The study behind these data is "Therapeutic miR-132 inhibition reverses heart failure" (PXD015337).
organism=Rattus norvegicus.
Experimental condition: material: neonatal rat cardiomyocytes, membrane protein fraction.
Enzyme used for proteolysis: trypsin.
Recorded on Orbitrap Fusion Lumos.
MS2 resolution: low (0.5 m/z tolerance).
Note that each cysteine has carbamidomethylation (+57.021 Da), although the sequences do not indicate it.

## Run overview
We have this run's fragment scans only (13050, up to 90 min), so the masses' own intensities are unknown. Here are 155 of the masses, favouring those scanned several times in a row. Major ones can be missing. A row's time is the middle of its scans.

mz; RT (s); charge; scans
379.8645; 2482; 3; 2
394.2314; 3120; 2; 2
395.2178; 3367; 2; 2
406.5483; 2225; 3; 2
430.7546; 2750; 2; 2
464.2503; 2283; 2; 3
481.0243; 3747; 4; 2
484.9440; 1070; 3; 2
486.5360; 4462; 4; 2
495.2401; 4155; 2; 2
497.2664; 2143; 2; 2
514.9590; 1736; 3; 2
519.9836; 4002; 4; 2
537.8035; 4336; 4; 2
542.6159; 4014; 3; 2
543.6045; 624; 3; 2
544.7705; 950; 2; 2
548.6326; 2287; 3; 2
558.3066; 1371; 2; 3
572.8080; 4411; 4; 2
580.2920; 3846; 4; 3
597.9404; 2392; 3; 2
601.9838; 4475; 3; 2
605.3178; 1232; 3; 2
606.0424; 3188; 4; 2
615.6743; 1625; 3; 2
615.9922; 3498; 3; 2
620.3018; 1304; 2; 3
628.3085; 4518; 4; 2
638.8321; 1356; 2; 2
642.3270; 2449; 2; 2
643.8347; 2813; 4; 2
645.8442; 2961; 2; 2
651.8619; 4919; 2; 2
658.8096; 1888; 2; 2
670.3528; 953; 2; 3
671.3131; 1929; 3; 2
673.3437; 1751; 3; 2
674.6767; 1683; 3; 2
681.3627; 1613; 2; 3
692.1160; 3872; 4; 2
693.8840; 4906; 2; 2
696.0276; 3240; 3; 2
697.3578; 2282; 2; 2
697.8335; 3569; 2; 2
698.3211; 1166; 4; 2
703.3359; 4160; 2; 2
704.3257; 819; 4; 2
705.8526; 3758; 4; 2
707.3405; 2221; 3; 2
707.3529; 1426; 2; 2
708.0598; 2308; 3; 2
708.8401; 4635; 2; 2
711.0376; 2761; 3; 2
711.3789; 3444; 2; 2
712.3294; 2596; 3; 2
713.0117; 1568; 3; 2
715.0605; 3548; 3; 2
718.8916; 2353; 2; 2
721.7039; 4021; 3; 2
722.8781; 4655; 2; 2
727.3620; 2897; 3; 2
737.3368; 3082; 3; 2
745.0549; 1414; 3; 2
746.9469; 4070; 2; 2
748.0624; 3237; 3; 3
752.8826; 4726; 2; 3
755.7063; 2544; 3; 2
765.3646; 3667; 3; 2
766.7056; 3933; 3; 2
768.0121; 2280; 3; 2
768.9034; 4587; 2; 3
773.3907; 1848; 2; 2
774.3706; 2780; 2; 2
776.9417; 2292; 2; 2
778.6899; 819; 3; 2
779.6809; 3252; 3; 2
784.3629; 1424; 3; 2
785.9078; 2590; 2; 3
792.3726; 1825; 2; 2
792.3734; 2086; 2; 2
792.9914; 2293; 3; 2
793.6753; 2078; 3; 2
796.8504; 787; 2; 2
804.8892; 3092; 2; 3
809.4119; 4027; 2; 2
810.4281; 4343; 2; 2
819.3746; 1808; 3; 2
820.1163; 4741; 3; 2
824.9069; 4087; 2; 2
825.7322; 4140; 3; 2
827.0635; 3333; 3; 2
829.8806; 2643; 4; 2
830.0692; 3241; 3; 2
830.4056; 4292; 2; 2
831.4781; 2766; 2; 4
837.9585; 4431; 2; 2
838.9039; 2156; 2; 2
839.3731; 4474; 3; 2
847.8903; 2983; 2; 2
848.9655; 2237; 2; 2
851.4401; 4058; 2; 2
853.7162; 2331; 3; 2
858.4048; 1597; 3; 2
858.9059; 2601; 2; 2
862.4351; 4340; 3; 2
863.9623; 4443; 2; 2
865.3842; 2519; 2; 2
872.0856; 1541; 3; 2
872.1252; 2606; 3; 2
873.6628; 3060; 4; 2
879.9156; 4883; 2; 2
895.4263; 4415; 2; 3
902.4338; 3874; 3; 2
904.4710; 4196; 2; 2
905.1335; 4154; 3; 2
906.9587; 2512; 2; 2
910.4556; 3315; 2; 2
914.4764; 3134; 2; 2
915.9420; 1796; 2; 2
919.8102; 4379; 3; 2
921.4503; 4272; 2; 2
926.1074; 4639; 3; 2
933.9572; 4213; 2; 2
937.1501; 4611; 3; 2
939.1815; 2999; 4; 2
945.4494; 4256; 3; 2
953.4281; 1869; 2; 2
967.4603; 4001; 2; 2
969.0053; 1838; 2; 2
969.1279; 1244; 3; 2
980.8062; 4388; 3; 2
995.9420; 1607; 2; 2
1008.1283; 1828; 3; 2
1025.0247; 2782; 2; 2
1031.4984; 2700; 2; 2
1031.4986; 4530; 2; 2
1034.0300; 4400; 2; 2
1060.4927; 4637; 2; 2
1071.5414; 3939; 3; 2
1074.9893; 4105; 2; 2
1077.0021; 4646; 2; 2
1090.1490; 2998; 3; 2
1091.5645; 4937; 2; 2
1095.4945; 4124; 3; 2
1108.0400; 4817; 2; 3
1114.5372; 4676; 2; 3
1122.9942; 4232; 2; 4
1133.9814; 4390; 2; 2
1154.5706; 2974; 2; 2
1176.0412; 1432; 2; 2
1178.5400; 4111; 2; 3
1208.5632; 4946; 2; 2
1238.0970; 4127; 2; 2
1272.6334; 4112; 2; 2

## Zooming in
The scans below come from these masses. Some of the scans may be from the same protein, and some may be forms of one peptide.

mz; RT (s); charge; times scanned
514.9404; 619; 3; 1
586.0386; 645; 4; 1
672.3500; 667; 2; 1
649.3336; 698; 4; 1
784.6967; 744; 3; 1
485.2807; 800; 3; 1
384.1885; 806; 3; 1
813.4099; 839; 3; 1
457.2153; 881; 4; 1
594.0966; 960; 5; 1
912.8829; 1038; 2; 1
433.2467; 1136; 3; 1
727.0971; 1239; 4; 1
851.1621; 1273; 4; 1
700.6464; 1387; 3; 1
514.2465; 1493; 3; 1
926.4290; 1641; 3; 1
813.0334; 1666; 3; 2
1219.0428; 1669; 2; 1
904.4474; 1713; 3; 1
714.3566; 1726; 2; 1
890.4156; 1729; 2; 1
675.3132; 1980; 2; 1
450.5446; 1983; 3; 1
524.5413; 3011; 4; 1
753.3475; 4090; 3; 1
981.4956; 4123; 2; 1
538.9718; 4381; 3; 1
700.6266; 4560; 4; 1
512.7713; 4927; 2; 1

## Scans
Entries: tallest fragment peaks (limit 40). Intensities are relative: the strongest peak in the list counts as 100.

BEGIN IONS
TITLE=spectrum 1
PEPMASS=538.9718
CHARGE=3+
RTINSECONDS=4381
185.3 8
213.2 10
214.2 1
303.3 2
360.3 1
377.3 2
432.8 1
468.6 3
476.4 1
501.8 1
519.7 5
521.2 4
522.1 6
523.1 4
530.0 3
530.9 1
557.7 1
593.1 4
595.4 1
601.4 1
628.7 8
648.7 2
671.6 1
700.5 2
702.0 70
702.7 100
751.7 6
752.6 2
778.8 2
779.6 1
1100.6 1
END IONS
Peaks accounted for:
mz,ion
185.3,a_2
213.2,b_2
303.3,y_2
360.3,b_3
468.6,y_12(3+)
593.1,y_10(2+)
628.7,y_11(2+)
702.0,y_12(2+)
751.7,y_13(2+)
1100.6,b_10
Candidates:
- IVFAADALLWPDKR, probability 99%
Source protein: Procollagen-lysine,2-oxoglutarate 5-dioxygenase 2 (Plod2, Q811A3)

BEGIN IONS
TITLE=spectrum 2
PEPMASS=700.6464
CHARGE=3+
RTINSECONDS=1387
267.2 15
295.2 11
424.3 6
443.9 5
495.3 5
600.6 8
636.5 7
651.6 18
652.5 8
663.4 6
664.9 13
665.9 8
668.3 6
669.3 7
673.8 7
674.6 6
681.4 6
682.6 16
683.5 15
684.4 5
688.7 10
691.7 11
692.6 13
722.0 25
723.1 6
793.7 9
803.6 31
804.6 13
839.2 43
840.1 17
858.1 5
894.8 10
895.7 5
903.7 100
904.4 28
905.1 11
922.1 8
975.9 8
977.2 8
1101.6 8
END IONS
Peaks accounted for:
mz,ion
267.2,a_2
295.2,b_2
424.3,b_3
495.3,b_4
636.5,b_11(2+)
651.6,y_16(3+)
664.9,y_11(2+)
722.0,y_12(2+)
803.6,y_13(2+)
839.2,y_14(2+)
903.7,y_15(2+)
Candidates:
- FFEAYNETPDGTQCHRK, probability 99%
Source protein: NADH dehydrogenase [ubiquinone] 1 alpha subcomplex subunit 11 (Ndufa11, Q80W89)

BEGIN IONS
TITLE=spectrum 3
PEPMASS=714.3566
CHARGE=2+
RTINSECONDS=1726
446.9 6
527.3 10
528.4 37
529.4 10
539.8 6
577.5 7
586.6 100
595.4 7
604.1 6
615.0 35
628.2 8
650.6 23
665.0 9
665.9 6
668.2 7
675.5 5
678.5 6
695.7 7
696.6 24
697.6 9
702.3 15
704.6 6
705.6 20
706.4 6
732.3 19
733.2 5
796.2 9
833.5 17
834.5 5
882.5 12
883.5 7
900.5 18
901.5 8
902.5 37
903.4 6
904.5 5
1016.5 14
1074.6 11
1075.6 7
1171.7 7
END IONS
Peaks accounted for:
mz,ion
528.4,y_5
529.4,y_5 M+1
615.0,y_6
628.2,b_6-NH3
705.6,p-H2O(2+)
882.5,b_9-H2O
900.5,b_9
901.5,b_9 M+1
Candidates:
- GGWTSRAPSPQAGR, probability 35%
Source protein: Tyrosine-protein kinase receptor (Ltk, A0A8I6GCV6), if the peptide is right

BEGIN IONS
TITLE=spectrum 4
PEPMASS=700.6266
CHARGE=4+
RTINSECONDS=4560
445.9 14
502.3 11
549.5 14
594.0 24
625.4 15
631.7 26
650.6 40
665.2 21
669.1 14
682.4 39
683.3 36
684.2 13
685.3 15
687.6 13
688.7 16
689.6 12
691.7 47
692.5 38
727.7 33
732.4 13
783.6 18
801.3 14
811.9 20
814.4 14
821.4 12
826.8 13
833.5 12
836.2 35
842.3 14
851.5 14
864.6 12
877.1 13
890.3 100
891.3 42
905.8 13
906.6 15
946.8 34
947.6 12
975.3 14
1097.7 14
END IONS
Peaks accounted for:
mz,ion
631.7,b_17(3+)
650.6,b_18(3+)
691.7,b_12(2+)
727.7,b_13(2+)
851.5,y_7
890.3,b_16(2+)
946.8,b_17(2+)
975.3,b_18(2+)
Candidates:
- TNKPSRLPFLDIAPLDIGGTNQEFR, probability 90%
Source protein: Collagen alpha-2(I) chain (Col1a2, P02466)

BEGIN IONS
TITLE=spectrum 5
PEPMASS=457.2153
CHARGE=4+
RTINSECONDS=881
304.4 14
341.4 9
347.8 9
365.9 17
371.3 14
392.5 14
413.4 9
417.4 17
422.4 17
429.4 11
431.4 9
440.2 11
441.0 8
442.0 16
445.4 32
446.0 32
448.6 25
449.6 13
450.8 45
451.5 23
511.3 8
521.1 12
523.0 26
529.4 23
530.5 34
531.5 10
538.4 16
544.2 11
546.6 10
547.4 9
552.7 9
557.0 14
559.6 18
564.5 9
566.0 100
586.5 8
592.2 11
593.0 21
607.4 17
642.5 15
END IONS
Peaks accounted for:
mz,ion
429.4,y_4
450.8,y_8(2+)
530.5,y_5
531.5,y_5 M+1
566.0,y_14(3+)
592.2,b_9(2+)
Candidates:
- MEREYGCPCITGKPK, probability 99%
Source protein: Elongation factor G, mitochondrial (Gfm1, Q07803)

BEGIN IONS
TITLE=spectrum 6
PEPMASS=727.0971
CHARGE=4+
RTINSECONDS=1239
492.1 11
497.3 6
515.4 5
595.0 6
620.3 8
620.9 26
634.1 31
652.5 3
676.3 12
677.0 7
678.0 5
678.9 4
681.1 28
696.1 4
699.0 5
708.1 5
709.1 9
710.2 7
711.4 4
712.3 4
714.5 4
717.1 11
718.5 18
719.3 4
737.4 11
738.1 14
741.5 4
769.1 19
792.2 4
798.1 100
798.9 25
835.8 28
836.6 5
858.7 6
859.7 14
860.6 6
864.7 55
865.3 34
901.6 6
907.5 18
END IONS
Peaks accounted for:
mz,ion
492.1,y_14(3+)
497.3,b_5-H2O
515.4,b_5
717.1,b_13(2+)
737.4,y_14(2+)
798.1,y_22(3+)
835.8,y_23(3+)
859.7,y_16(2+)
864.7,y_24(3+)
907.5,b_17-H2O(2+) or y_25(3+)
Candidates:
- DAQSLSEDRGEDEPSSQPVTSQTVSKK, probability 90%
Source protein: Torsin-1A-interacting protein 1 (Tor1aip1, Q5PQX1)

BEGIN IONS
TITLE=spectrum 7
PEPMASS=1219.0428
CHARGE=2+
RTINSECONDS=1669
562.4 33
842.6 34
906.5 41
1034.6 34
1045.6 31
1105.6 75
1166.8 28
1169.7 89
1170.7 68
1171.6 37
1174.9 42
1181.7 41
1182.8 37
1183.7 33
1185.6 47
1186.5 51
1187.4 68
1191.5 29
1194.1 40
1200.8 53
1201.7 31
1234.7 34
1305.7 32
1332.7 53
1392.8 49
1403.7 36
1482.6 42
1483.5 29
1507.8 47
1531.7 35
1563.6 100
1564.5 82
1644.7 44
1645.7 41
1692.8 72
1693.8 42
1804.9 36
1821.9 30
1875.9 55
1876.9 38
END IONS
Peaks accounted for:
mz,ion
562.4,y_6
906.5,y_10
1034.6,y_11
1045.6,b_11
1105.6,y_12
1166.8,b_25(2+)
1185.6,b_13-H2O
1234.7,y_13
1305.7,y_14
1332.7,b_14
1392.8,y_15
1403.7,b_15
1507.8,y_16
1531.7,b_16
1692.8,y_18
1693.8,y_18 M+1
1804.9,b_19
1821.9,y_19
1875.9,b_20
1876.9,b_20 M+1
Candidates:
- IAAMASAEGQDSAEAQDSAASGKPSS, probability 90%
Source protein: Large ribosomal subunit protein mL64 (Gadd45gip1, Q5XJW2)

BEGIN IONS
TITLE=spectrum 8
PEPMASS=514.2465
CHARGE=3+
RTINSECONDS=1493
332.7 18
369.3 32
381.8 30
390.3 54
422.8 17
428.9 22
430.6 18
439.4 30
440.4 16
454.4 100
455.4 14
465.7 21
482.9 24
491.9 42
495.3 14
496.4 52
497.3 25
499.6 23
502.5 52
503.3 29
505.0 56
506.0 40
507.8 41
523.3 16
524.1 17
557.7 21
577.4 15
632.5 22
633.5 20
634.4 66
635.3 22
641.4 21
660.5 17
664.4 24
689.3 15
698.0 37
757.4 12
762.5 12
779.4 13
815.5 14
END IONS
Peaks accounted for:
mz,ion
332.7,b_7(2+)
381.8,y_7(2+)
390.3,b_8(2+)
439.4,y_8(2+)
454.4,b_9(2+)
482.9,b_10(2+)
496.4,b_5
523.3,y_10(2+)
577.4,y_5
632.5,b_13-H2O(2+)
634.4,y_6
635.3,y_6 M+1
641.4,b_13(2+)
664.4,b_7
698.0,b_14(2+)
762.5,y_7
779.4,b_8
Candidates:
- AGHMVPADQGDMALK, probability 99%
Source protein: Retinoid-inducible serine carboxypeptidase (Scpep1, Q920A6)

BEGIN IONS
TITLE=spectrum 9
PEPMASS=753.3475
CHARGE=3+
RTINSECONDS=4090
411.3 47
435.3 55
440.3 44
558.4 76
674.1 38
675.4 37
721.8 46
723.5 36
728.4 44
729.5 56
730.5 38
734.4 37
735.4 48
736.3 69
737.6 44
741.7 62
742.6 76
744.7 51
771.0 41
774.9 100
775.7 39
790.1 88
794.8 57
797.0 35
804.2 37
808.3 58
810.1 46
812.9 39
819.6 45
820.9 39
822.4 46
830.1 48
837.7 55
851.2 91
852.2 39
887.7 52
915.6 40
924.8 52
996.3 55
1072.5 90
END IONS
Peaks accounted for:
mz,ion
411.3,y_3
558.4,y_4
728.4,b_6
737.6,y_12(2+)
851.2,b_15(2+)
924.8,b_16(2+)
Candidates:
- LVAEWEGQDNDSDQLFYTK, probability 90%
Source protein: Procollagen-lysine,2-oxoglutarate 5-dioxygenase 1 (Plod1, Q63321)

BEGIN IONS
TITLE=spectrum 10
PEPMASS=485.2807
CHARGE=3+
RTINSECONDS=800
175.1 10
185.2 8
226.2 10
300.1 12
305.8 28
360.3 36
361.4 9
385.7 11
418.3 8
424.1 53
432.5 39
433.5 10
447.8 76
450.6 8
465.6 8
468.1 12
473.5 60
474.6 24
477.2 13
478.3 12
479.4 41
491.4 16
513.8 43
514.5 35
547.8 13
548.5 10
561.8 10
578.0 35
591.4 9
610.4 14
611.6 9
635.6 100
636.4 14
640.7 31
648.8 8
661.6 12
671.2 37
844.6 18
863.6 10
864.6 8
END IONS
Peaks accounted for:
mz,ion
175.1,y_1
185.2,b_2
300.1,b_3
305.8,y_5(2+)
360.3,y_3
361.4,y_3 M+1
385.7,y_10(3+)
424.1,y_11(3+)
432.5,y_8(2+)
447.8,y_12(3+)
473.5,y_4
474.6,y_4 M+1
479.4,p-H2O(3+)
491.4,b_9(2+)
513.8,y_9(2+)
547.8,b_10(2+)
578.0,y_10(2+)
591.4,b_5
610.4,y_5
635.6,y_11(2+)
640.7,b_12(2+)
671.2,y_12(2+)
844.6,b_8
863.6,y_8
Candidates:
- LADKYPGVHIGKR, probability 99%
Source protein: Procollagen-lysine,2-oxoglutarate 5-dioxygenase 2 (Plod2, Q811A3)

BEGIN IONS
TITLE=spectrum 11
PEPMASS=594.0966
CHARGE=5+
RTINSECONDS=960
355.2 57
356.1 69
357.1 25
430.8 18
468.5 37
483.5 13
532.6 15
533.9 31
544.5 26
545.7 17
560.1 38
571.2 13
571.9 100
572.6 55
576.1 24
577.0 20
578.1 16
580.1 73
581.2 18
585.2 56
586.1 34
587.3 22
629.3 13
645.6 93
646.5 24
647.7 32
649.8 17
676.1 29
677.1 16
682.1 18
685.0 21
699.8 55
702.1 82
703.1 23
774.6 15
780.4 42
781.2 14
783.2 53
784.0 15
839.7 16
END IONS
Peaks accounted for:
mz,ion
533.9,y_14(3+)
544.5,y_9(2+)
629.3,b_6
647.7,y_18(3+)
685.0,b_14(2+)
780.4,y_22(3+)
783.2,b_16(2+)
839.7,b_17(2+)
Candidates:
- ATAQQEPDGKPASSPVIMASQTTHKEEK, probability 90%
Source protein: Coatomer subunit beta' (Copb2, O35142)

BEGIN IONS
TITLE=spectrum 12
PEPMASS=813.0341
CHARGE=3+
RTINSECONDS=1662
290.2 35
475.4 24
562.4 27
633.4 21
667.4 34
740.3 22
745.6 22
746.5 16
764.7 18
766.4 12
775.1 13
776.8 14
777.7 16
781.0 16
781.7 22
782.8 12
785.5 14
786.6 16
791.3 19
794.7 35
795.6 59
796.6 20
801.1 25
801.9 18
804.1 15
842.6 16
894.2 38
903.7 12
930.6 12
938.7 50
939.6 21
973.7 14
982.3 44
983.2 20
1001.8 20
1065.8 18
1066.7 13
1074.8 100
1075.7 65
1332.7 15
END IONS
Peaks accounted for:
mz,ion
290.2,y_3
475.4,y_5
562.4,y_6
633.4,y_7
745.6,b_8 or y_16-H2O(2+)
766.4,b_16(2+)
894.2,b_19-H2O(2+)
930.6,b_10
938.7,b_20(2+)
982.3,b_21(2+)
1065.8,b_23-H2O(2+)
1074.8,b_23(2+)
1332.7,b_14
Candidates:
- IAAMASAEGQDSAEAQDSAASGKPSS, probability 90%
Source protein: Large ribosomal subunit protein mL64 (Gadd45gip1, Q5XJW2)

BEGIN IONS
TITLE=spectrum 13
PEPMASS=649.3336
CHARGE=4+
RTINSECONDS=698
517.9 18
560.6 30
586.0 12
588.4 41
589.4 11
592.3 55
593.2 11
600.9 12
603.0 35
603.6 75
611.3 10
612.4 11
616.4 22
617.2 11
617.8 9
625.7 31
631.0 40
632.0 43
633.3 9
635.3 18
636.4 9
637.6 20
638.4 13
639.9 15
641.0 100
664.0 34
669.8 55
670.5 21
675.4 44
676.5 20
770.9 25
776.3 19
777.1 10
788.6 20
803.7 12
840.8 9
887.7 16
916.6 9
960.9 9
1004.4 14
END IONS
Peaks accounted for:
mz,ion
560.6,b_14(3+)
588.4,y_6
589.4,y_6 M+1
641.0,b_16(3+)
669.8,b_17(3+)
675.4,y_7
776.3,b_13(2+)
788.6,y_8
916.6,y_9
960.9,b_16(2+)
1004.4,b_17(2+)
Candidates:
- RSTRLEQHSQQAQQQLSPATSGR, probability 90%
Source protein: Torsin-1A-interacting protein 1 (Tor1aip1, Q5PQX1)

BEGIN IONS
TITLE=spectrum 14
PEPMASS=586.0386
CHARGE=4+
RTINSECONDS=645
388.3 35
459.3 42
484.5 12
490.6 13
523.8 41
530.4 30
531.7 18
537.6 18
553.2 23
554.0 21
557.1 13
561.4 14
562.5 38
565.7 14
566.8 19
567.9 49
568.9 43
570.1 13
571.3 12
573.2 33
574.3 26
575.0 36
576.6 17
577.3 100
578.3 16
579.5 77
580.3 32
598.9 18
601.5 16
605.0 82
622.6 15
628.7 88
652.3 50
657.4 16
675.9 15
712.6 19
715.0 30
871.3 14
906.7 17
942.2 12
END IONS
Peaks accounted for:
mz,ion
388.3,y_4
459.3,y_5
490.6,y_14(3+)
530.4,y_6
562.5,y_16(3+)
601.5,y_7
605.0,b_16(3+)
652.3,b_18(3+)
657.4,b_6
675.9,b_19(3+)
712.6,b_12(2+)
715.0,y_20(3+)
871.3,b_15(2+)
906.7,b_16(2+)
942.2,b_17(2+) or y_18-H2O(2+)
Candidates:
- AQLKTDSECRPHSTEAAAAAAR, probability 99%
Source protein: Chloride channel CLIC-like protein 1 (Clcc1, Q9WU61)

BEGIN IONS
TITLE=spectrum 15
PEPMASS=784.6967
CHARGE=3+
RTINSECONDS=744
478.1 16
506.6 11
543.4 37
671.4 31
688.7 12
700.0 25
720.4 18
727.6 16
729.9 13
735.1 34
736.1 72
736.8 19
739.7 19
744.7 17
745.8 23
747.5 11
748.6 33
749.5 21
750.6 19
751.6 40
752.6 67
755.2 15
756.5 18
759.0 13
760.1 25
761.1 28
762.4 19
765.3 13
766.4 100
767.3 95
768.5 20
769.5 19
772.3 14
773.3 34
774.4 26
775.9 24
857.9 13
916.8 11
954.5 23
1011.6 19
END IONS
Peaks accounted for:
mz,ion
543.4,b_12(2+)
671.4,b_15(2+)
700.0,b_16(2+)
748.6,b_17(2+)
773.3,b_8
954.5,y_10
1011.6,y_11
Candidates:
- GETGNKGEPGSAGAQGPPGPSGEEGK, probability 60%
Source protein: Collagen alpha-2(I) chain (Col1a2, P02466), if the peptide is right

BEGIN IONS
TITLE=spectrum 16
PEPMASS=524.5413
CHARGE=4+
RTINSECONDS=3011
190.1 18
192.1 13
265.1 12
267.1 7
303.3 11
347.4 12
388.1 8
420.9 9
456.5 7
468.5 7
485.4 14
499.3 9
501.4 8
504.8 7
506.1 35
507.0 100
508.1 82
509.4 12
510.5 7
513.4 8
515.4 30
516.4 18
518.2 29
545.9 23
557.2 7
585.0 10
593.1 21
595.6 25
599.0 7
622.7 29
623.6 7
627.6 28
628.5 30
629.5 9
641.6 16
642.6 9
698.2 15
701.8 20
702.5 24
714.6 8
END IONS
Relative to scan 1, this peptide measures about 480.24 Da heavier. Shared peaks include that scan's y_2, y_10(2+), y_11(2+) and y_12(3+).
Peaks accounted for:
mz,ion
303.3,y_2
347.4,b_6(2+)
420.9,b_7(2+)
456.5,b_8(2+)
468.5,y_12(3+)
515.4,y_4
585.0,b_11(2+)
593.1,y_10(2+)
627.6,y_16(3+)
628.5,y_11(2+)
641.6,b_12(2+)
698.2,b_13(2+)
Candidates:
- TNHKIVFAADALLWPDKR, probability 99%
Source protein: Procollagen-lysine,2-oxoglutarate 5-dioxygenase 2 (Plod2, Q811A3)

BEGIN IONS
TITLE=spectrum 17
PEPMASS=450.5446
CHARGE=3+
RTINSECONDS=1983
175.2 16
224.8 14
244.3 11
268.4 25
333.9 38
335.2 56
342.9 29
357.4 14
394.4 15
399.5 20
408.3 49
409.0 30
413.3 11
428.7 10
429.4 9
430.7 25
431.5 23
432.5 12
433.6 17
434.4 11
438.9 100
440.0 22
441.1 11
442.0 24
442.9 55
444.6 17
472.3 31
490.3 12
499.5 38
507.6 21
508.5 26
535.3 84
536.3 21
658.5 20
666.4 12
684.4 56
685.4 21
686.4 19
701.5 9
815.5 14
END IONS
Peaks accounted for:
mz,ion
175.2,y_1
224.8,y_3(2+)
244.3,b_2
268.4,y_4(2+)
333.9,y_5(2+)
335.2,y_2
342.9,b_6(2+)
357.4,b_3
399.5,b_7-H2O(2+)
408.3,b_7(2+)
442.9,b_8-H2O(2+)
472.3,b_4
499.5,b_9-H2O(2+)
508.5,b_9(2+)
535.3,y_4
536.3,y_4 M+1
666.4,y_5
684.4,b_6
685.4,b_6 M+1
815.5,b_7
Candidates:
- DKLDPDMSLCR, probability 99%
Source protein: Procollagen-lysine,2-oxoglutarate 5-dioxygenase 2 (Plod2, Q811A3)

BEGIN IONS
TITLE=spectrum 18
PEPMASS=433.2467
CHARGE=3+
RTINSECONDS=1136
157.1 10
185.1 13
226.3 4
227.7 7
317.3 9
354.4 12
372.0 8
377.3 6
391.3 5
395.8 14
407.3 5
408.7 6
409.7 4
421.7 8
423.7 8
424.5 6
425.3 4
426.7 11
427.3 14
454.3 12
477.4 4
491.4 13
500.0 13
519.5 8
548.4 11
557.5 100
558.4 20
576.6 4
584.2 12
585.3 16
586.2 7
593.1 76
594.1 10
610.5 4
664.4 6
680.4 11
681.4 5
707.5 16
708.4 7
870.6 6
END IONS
Relative to scan 10, this peptide measures about 156.10 Da lighter. Recurring here: that scan's b_2 and b_9(2+). Moved by the same mass, divided by the ion's charge: that scan's y_4 to 317.3 (y_3 here), y_5 to 454.3 (y_4 here), y_5(2+) to 227.7 (y_4(2+) here), y_8 to 707.5 (y_7 here), y_8(2+) to 354.4 (y_7(2+) here).
Peaks accounted for:
mz,ion
157.1,a_2
185.1,b_2
227.7,y_4(2+)
317.3,y_3
354.4,y_7(2+)
372.0,y_10(3+)
395.8,y_11(3+)
454.3,y_4
491.4,b_9(2+)
500.0,y_9(2+)
557.5,y_10(2+)
576.6,b_11(2+)
593.1,y_11(2+)
610.5,y_6
707.5,y_7
708.4,y_7 M+1
870.6,y_8
Candidates:
- LADKYPGVHIGK, probability 99%
Source protein: Procollagen-lysine,2-oxoglutarate 5-dioxygenase 2 (Plod2, Q811A3)

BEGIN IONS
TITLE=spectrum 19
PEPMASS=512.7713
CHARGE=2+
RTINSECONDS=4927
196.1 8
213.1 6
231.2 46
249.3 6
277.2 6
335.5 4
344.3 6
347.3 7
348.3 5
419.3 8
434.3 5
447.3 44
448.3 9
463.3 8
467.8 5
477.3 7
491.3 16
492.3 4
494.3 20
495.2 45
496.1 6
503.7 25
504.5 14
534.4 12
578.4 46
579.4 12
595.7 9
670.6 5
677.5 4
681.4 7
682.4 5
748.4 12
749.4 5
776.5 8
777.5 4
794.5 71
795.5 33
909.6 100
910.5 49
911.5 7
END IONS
Peaks accounted for:
mz,ion
213.1,y_2-H2O
231.2,y_2
249.3,a_2
277.2,b_2
344.3,y_3
348.3,b_3
419.3,a_4
447.3,b_4
448.3,b_4 M+1
491.3,y_4
492.3,y_4 M+1
503.7,p-H2O(2+)
534.4,b_5
578.4,y_5
579.4,y_5 M+1
677.5,y_6
681.4,b_6
748.4,y_7
749.4,y_7 M+1
776.5,b_7-H2O
777.5,b_7-H2O M+1
794.5,b_7
795.5,b_7 M+1
909.6,b_8
910.5,b_8 M+1
Candidates:
- YIAVSFIDP, probability 99%
Source protein: Procollagen-lysine,2-oxoglutarate 5-dioxygenase 2 (Plod2, Q811A3)

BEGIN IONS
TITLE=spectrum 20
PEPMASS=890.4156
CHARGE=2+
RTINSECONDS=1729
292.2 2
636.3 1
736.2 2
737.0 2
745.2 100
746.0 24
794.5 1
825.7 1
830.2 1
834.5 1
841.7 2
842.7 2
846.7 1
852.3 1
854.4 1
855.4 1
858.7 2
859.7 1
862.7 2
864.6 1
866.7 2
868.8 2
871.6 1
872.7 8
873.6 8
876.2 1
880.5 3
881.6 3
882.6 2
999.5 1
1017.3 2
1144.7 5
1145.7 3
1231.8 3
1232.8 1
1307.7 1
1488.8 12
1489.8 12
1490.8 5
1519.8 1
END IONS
Peaks accounted for:
mz,ion
292.2,b_2
636.3,b_5
745.2,y_13(2+)
841.7,y_7-H2O
842.7,y_7-H2O M+1
881.6,p-H2O(2+)
1144.7,y_10
1145.7,y_10 M+1
1231.8,y_11
1232.8,y_11 M+1
1488.8,y_13
1489.8,y_13 M+1
1519.8,b_13
Candidates:
- YQPCSPSTQEELVNK, probability 90%
Source protein: Elongation factor G, mitochondrial (Gfm1, Q07803)

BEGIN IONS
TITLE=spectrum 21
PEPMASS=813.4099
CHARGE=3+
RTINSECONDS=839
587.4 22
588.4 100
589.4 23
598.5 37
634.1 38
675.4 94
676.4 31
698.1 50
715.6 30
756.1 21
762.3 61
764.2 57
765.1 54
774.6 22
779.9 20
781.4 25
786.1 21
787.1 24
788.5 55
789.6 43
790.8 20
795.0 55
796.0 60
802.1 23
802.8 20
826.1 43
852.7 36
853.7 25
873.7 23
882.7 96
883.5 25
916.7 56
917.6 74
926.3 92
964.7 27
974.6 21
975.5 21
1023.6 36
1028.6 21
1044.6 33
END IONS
Against scan 13, the neutral mass is about 156.10 Da lighter. Recurring here: that scan's y_6, y_7, y_8 and y_9. Moved by the same mass, divided by the ion's charge: scan 13's b_13(2+) to 698.1 (b_12(2+) here), b_16(2+) to 882.7 (b_15(2+) here).
Peaks accounted for:
mz,ion
587.4,b_5
588.4,y_6
589.4,y_6 M+1
598.5,b_10(2+)
634.1,b_11(2+)
675.4,y_7
676.4,y_7 M+1
698.1,b_12(2+)
715.6,b_6
762.3,b_13(2+)
788.5,y_8
826.1,b_14(2+)
852.7,b_7
853.7,b_7 M+1
873.7,b_15-H2O(2+)
882.7,b_15(2+)
916.7,y_9
926.3,b_16(2+) or y_17(2+)
974.6,b_17(2+)
1044.6,y_10
Candidates:
- STRLEQHSQQAQQQLSPATSGR, probability 99%
Source protein: Torsin-1A-interacting protein 1 (Tor1aip1, Q5PQX1)

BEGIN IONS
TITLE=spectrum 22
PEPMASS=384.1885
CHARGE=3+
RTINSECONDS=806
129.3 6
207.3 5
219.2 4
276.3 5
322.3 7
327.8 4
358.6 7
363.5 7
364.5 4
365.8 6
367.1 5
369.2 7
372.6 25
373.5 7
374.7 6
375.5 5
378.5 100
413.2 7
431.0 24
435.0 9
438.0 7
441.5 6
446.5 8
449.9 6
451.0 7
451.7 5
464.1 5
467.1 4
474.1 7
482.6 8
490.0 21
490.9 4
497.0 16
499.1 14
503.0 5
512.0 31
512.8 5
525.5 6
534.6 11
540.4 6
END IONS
Peaks accounted for:
mz,ion
276.3,y_2
372.6,y_6-H2O(2+)
378.5,p-H2O(3+)
413.2,y_3
512.0,y_8(2+)
Candidates:
- KMEMAFHTR, probability 90%
Source protein: Neurolysin, mitochondrial (Nln, P42676)

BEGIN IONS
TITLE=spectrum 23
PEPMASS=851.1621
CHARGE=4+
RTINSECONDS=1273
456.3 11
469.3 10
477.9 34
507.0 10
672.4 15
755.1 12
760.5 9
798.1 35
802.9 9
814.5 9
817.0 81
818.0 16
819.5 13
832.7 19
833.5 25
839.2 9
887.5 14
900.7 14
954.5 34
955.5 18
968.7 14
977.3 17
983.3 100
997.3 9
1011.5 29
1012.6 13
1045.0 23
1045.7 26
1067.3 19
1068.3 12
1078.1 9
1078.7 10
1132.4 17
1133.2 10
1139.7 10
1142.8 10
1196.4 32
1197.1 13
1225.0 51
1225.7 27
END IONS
Peaks accounted for:
mz,ion
456.3,b_5
477.9,y_10(2+)
755.1,b_17(2+) or b_26(3+)
760.5,y_8 or b_9-H2O
798.1,b_27(3+)
817.0,b_28(3+)
900.7,b_31(3+)
954.5,y_10
955.5,y_10 M+1
983.3,y_33(3+)
1011.5,y_11
1012.6,y_11 M+1
1045.0,y_35(3+)
1078.1,y_36(3+)
1132.4,b_26(2+)
1139.7,y_12 or y_25-NH3(2+)
1196.4,b_27(2+)
1225.0,b_28(2+)
Candidates:
- GLVGEPGPAGSKGETGNKGEPGSAGAQGPPGPSGEEGK, probability 90%
Source protein: Collagen alpha-2(I) chain (Col1a2, P02466)

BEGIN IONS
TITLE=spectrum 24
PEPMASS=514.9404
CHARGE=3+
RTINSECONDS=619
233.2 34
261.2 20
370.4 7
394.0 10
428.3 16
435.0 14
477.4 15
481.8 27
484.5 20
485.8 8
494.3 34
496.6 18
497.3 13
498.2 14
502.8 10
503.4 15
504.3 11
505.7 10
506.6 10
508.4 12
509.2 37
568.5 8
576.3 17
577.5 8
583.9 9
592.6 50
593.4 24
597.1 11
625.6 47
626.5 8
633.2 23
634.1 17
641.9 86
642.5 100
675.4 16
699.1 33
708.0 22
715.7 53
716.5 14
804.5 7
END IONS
Peaks accounted for:
mz,ion
233.2,a_2
261.2,b_2
370.4,b_6(2+)
435.0,b_7(2+)
477.4,y_11(3+)
484.5,b_8(2+)
497.3,b_4
509.2,p-H2O(3+)
576.3,y_4
577.5,y_4 M+1
592.6,y_9(2+)
625.6,b_10-H2O(2+)
641.9,y_10(2+)
675.4,y_5
699.1,b_11(2+)
715.7,y_11(2+)
804.5,y_6
Candidates:
- LFVHNKEVYHEK, probability 99%
Source protein: Procollagen-lysine,2-oxoglutarate 5-dioxygenase 2 (Plod2, Q811A3)

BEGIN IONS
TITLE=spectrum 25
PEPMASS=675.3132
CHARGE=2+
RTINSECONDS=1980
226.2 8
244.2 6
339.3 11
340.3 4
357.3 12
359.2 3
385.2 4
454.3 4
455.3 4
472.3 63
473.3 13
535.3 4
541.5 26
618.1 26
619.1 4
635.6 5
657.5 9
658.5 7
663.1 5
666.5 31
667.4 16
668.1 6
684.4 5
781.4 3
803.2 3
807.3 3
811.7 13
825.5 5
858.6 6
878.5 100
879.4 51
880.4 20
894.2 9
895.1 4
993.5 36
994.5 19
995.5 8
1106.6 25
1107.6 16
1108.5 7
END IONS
The same neutral mass as scan 17, in a different charge state and at about the same time. Shared peaks include that scan's b_2, b_3, b_4, b_6 and y_4.
Peaks accounted for:
mz,ion
226.2,b_2-H2O
244.2,b_2
339.3,b_3-H2O
357.3,b_3
454.3,b_4-H2O
455.3,b_4-NH3
472.3,b_4
473.3,b_4 M+1
535.3,y_4
618.1,y_10(2+)
666.5,p-H2O(2+)
684.4,b_6
781.4,y_6
878.5,y_7
879.4,y_7 M+1
993.5,y_8
994.5,y_8 M+1
1106.6,y_9
1107.6,y_9 M+1
Candidates:
- DKLDPDMSLCR, probability 99%
Source protein: Procollagen-lysine,2-oxoglutarate 5-dioxygenase 2 (Plod2, Q811A3)

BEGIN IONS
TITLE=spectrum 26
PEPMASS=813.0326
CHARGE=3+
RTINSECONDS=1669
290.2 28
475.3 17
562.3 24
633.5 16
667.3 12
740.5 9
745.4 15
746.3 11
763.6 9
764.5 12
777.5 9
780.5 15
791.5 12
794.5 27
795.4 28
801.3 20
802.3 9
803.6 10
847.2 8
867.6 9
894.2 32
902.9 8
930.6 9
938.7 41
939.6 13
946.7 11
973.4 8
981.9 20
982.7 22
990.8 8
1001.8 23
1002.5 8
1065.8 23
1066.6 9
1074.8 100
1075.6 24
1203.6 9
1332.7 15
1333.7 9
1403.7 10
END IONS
The same precursor as scan 12 and at about the same time. Shared peaks include scan 12's b_10, b_14, b_20(2+), b_23(2+), y_3, y_5, y_6 and y_7.
Peaks accounted for:
mz,ion
290.2,y_3
475.3,y_5
562.3,y_6
633.5,y_7
745.4,b_8
791.5,y_9
847.2,y_18(2+)
867.6,b_18(2+)
894.2,b_19-H2O(2+)
930.6,b_10
938.7,b_20(2+)
990.8,y_21(2+)
1074.8,b_23(2+)
1203.6,b_13
1332.7,b_14
1333.7,b_14 M+1
1403.7,b_15
Candidates:
- IAAMASAEGQDSAEAQDSAASGKPSS, probability 99%
Source protein: Large ribosomal subunit protein mL64 (Gadd45gip1, Q5XJW2)

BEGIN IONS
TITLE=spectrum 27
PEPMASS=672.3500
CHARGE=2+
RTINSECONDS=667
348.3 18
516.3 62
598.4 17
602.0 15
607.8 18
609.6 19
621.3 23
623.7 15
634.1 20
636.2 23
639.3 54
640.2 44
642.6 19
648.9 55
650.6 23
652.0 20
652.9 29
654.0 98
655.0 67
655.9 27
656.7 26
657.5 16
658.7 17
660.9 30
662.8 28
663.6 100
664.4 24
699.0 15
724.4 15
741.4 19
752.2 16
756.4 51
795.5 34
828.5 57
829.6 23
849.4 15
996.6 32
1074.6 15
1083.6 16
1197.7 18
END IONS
Peaks accounted for:
mz,ion
348.3,y_4
516.3,y_6
663.6,p-H2O(2+)
724.4,b_7-NH3
741.4,b_7
828.5,b_8
829.6,b_8 M+1
996.6,b_10
1074.6,y_12
1083.6,b_11
1197.7,b_13
Candidates:
- RLPSTDASPASGGK, probability 90%
Source protein: RAB22A, member RAS oncogene family (Predicted), isoform CRA_b (Rab22a, A0A9K3Y893)

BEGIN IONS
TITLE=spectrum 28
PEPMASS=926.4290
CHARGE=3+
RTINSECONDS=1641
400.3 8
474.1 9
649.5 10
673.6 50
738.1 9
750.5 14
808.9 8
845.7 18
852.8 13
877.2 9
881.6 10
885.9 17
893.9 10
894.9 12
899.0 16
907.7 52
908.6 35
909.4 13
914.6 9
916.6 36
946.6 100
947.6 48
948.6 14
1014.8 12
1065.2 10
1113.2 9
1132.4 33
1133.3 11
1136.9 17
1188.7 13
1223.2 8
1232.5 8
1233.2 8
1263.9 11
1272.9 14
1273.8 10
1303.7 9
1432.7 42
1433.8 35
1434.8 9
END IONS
Peaks accounted for:
mz,ion
474.1,y_9(2+)
649.5,y_6
673.6,y_13(2+)
738.1,y_14(2+)
750.5,y_7
808.9,b_15(2+)
852.8,b_16(2+)
907.7,b_17-H2O(2+)
916.6,b_17(2+)
946.6,y_9
947.6,y_9 M+1
1014.8,b_19(2+)
1065.2,b_20(2+)
1132.4,y_21(2+)
1188.7,y_22(2+) or b_11
1232.5,y_23(2+)
1263.9,b_24-H2O(2+)
1272.9,b_24(2+)
1303.7,b_12
1432.7,b_13
1433.8,b_13 M+1
Candidates:
- DAQSLSEDRGEDEPSSQPVTSQTVSK, probability 90%
Source protein: Torsin-1A-interacting protein 1 (Tor1aip1, Q5PQX1)

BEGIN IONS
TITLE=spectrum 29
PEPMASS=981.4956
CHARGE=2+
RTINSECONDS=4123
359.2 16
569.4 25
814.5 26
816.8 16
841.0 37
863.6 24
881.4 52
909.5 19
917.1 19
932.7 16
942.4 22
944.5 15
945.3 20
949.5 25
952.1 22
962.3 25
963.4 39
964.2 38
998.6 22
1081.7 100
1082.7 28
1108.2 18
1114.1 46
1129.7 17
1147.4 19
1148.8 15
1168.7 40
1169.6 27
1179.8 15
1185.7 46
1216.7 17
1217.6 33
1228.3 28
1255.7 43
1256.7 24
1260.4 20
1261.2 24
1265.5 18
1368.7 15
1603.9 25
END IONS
Peaks accounted for:
mz,ion
359.2,y_3
569.4,y_5
814.5,y_8
863.6,b_8-H2O
881.4,b_8
1081.7,y_11
1082.7,y_11 M+1
1168.7,y_12
1169.6,y_12 M+1
1255.7,y_13
1256.7,y_13 M+1
1368.7,y_14
1603.9,b_16
Candidates:
- SIYDDISSPGLGSTPLPSR, probability 90%
Source protein: Nucleoporin NUP35 (Nup35, Q68FY1)

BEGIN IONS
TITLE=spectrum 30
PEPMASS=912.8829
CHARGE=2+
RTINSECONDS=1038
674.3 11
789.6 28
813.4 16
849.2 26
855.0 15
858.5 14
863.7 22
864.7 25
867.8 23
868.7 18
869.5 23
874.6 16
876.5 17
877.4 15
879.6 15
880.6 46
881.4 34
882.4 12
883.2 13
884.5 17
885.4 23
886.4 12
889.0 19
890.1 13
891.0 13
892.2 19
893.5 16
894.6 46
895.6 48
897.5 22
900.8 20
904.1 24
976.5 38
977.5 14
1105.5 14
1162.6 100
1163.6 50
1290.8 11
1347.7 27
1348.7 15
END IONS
Peaks accounted for:
mz,ion
674.3,y_11(2+)
789.6,y_13(2+)
813.4,y_6
869.5,y_14(2+)
904.1,p-H2O(2+)
976.5,y_7
977.5,y_7 M+1
1105.5,y_8
1162.6,y_9
1163.6,y_9 M+1
1290.8,y_10
1347.7,y_11
1348.7,y_11 M+1
Candidates:
- SCTEGKGEYTMEYNR, probability 99%
Source protein: Elongation factor G, mitochondrial (Gfm1, Q07803)

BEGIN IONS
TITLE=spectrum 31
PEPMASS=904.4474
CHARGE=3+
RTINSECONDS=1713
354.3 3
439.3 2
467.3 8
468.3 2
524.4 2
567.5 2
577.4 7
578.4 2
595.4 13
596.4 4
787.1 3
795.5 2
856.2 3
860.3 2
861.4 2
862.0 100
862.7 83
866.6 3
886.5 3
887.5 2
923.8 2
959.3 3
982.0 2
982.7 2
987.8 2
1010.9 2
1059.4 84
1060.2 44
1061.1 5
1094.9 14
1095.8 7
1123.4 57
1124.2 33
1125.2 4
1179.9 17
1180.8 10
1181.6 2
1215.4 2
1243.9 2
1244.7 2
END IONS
Peaks accounted for:
mz,ion
354.3,b_5
467.3,b_6
468.3,b_6 M+1
524.4,b_7
577.4,b_8-H2O
578.4,b_8-H2O M+1
595.4,b_8
596.4,b_8 M+1
787.1,y_28(3+)
795.5,y_9
862.0,y_31(3+)
866.6,y_10
959.3,b_24(2+)
982.0,y_23(2+)
987.8,b_25(2+)
1010.9,y_24(2+)
1059.4,y_25(2+)
1094.9,y_26(2+)
1123.4,y_27(2+)
1179.9,y_28(2+)
1243.9,y_30(2+)
Candidates:
- GAPGAIGAPGPAGASGDRGEAGAAGPSGPAGPR, probability 90%
Source protein: Collagen alpha-2(I) chain (Col1a2, P02466)

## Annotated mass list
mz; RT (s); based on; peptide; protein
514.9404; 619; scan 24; LFVHNKEVYHEK; Plod2
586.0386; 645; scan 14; AQLKTDSECRPHSTEAAAAAAR; Clcc1
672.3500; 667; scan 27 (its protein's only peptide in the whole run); RLPSTDASPASGGK; Rab22a (rests on one peptide)
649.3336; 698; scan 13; RSTRLEQHSQQAQQQLSPATSGR; Tor1aip1
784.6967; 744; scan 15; GETGNKGEPGSAGAQGPPGPSGEEGK (uncertain); Col1a2, if the peptide is right
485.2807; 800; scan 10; LADKYPGVHIGKR; Plod2
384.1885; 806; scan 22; KMEMAFHTR; Nln
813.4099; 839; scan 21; STRLEQHSQQAQQQLSPATSGR; Tor1aip1
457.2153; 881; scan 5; MEREYGCPCITGKPK; Gfm1
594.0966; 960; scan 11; ATAQQEPDGKPASSPVIMASQTTHKEEK; Copb2
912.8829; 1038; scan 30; SCTEGKGEYTMEYNR; Gfm1
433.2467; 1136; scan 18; LADKYPGVHIGK; Plod2
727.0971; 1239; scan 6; DAQSLSEDRGEDEPSSQPVTSQTVSKK; Tor1aip1
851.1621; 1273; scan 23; GLVGEPGPAGSKGETGNKGEPGSAGAQGPPGPSGEEGK; Col1a2
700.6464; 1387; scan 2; FFEAYNETPDGTQCHRK; Ndufa11
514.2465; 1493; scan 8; AGHMVPADQGDMALK; Scpep1
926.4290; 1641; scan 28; DAQSLSEDRGEDEPSSQPVTSQTVSK; Tor1aip1
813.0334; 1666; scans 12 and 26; IAAMASAEGQDSAEAQDSAASGKPSS; Gadd45gip1
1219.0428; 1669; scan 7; IAAMASAEGQDSAEAQDSAASGKPSS; Gadd45gip1
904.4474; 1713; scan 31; GAPGAIGAPGPAGASGDRGEAGAAGPSGPAGPR; Col1a2
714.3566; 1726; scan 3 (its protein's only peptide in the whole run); GGWTSRAPSPQAGR (only a guess); Ltk, if the peptide is right (rests on one peptide)
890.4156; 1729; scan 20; YQPCSPSTQEELVNK; Gfm1
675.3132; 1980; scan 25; DKLDPDMSLCR; Plod2
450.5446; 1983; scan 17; DKLDPDMSLCR; Plod2
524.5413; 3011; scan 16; TNHKIVFAADALLWPDKR; Plod2
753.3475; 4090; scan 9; LVAEWEGQDNDSDQLFYTK; Plod1
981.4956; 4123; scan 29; SIYDDISSPGLGSTPLPSR; Nup35
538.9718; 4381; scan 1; IVFAADALLWPDKR; Plod2
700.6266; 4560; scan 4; TNKPSRLPFLDIAPLDIGGTNQEFR; Col1a2
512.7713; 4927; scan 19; YIAVSFIDP; Plod2

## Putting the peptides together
- Scans 1, 10, 16, 17, 18, 19, 24 and 25: 7 peptides of Procollagen-lysine,2-oxoglutarate 5-dioxygenase 2 (Plod2, Q811A3). These scans cover residues 132-162, 330-341, 485-495 and 729-737 of its 737 residues.
- Scans 4, 23 and 31: 3 peptides of Collagen alpha-2(I) chain (Col1a2, P02466). These scans cover residues 349-386, 682-714 and 1339-1363 of its 1372 residues. Scan 15 may belong here too.
- Scans 5, 20 and 30: 3 peptides of Elongation factor G, mitochondrial (Gfm1, Q07803). These scans cover residues 508-522 and 705-734 of its 751 residues.
- Scans 6, 13, 21 and 28: 4 peptides of Torsin-1A-interacting protein 1 (Tor1aip1, Q5PQX1). These scans cover residues 126-148 and 152-178 of its 583 residues.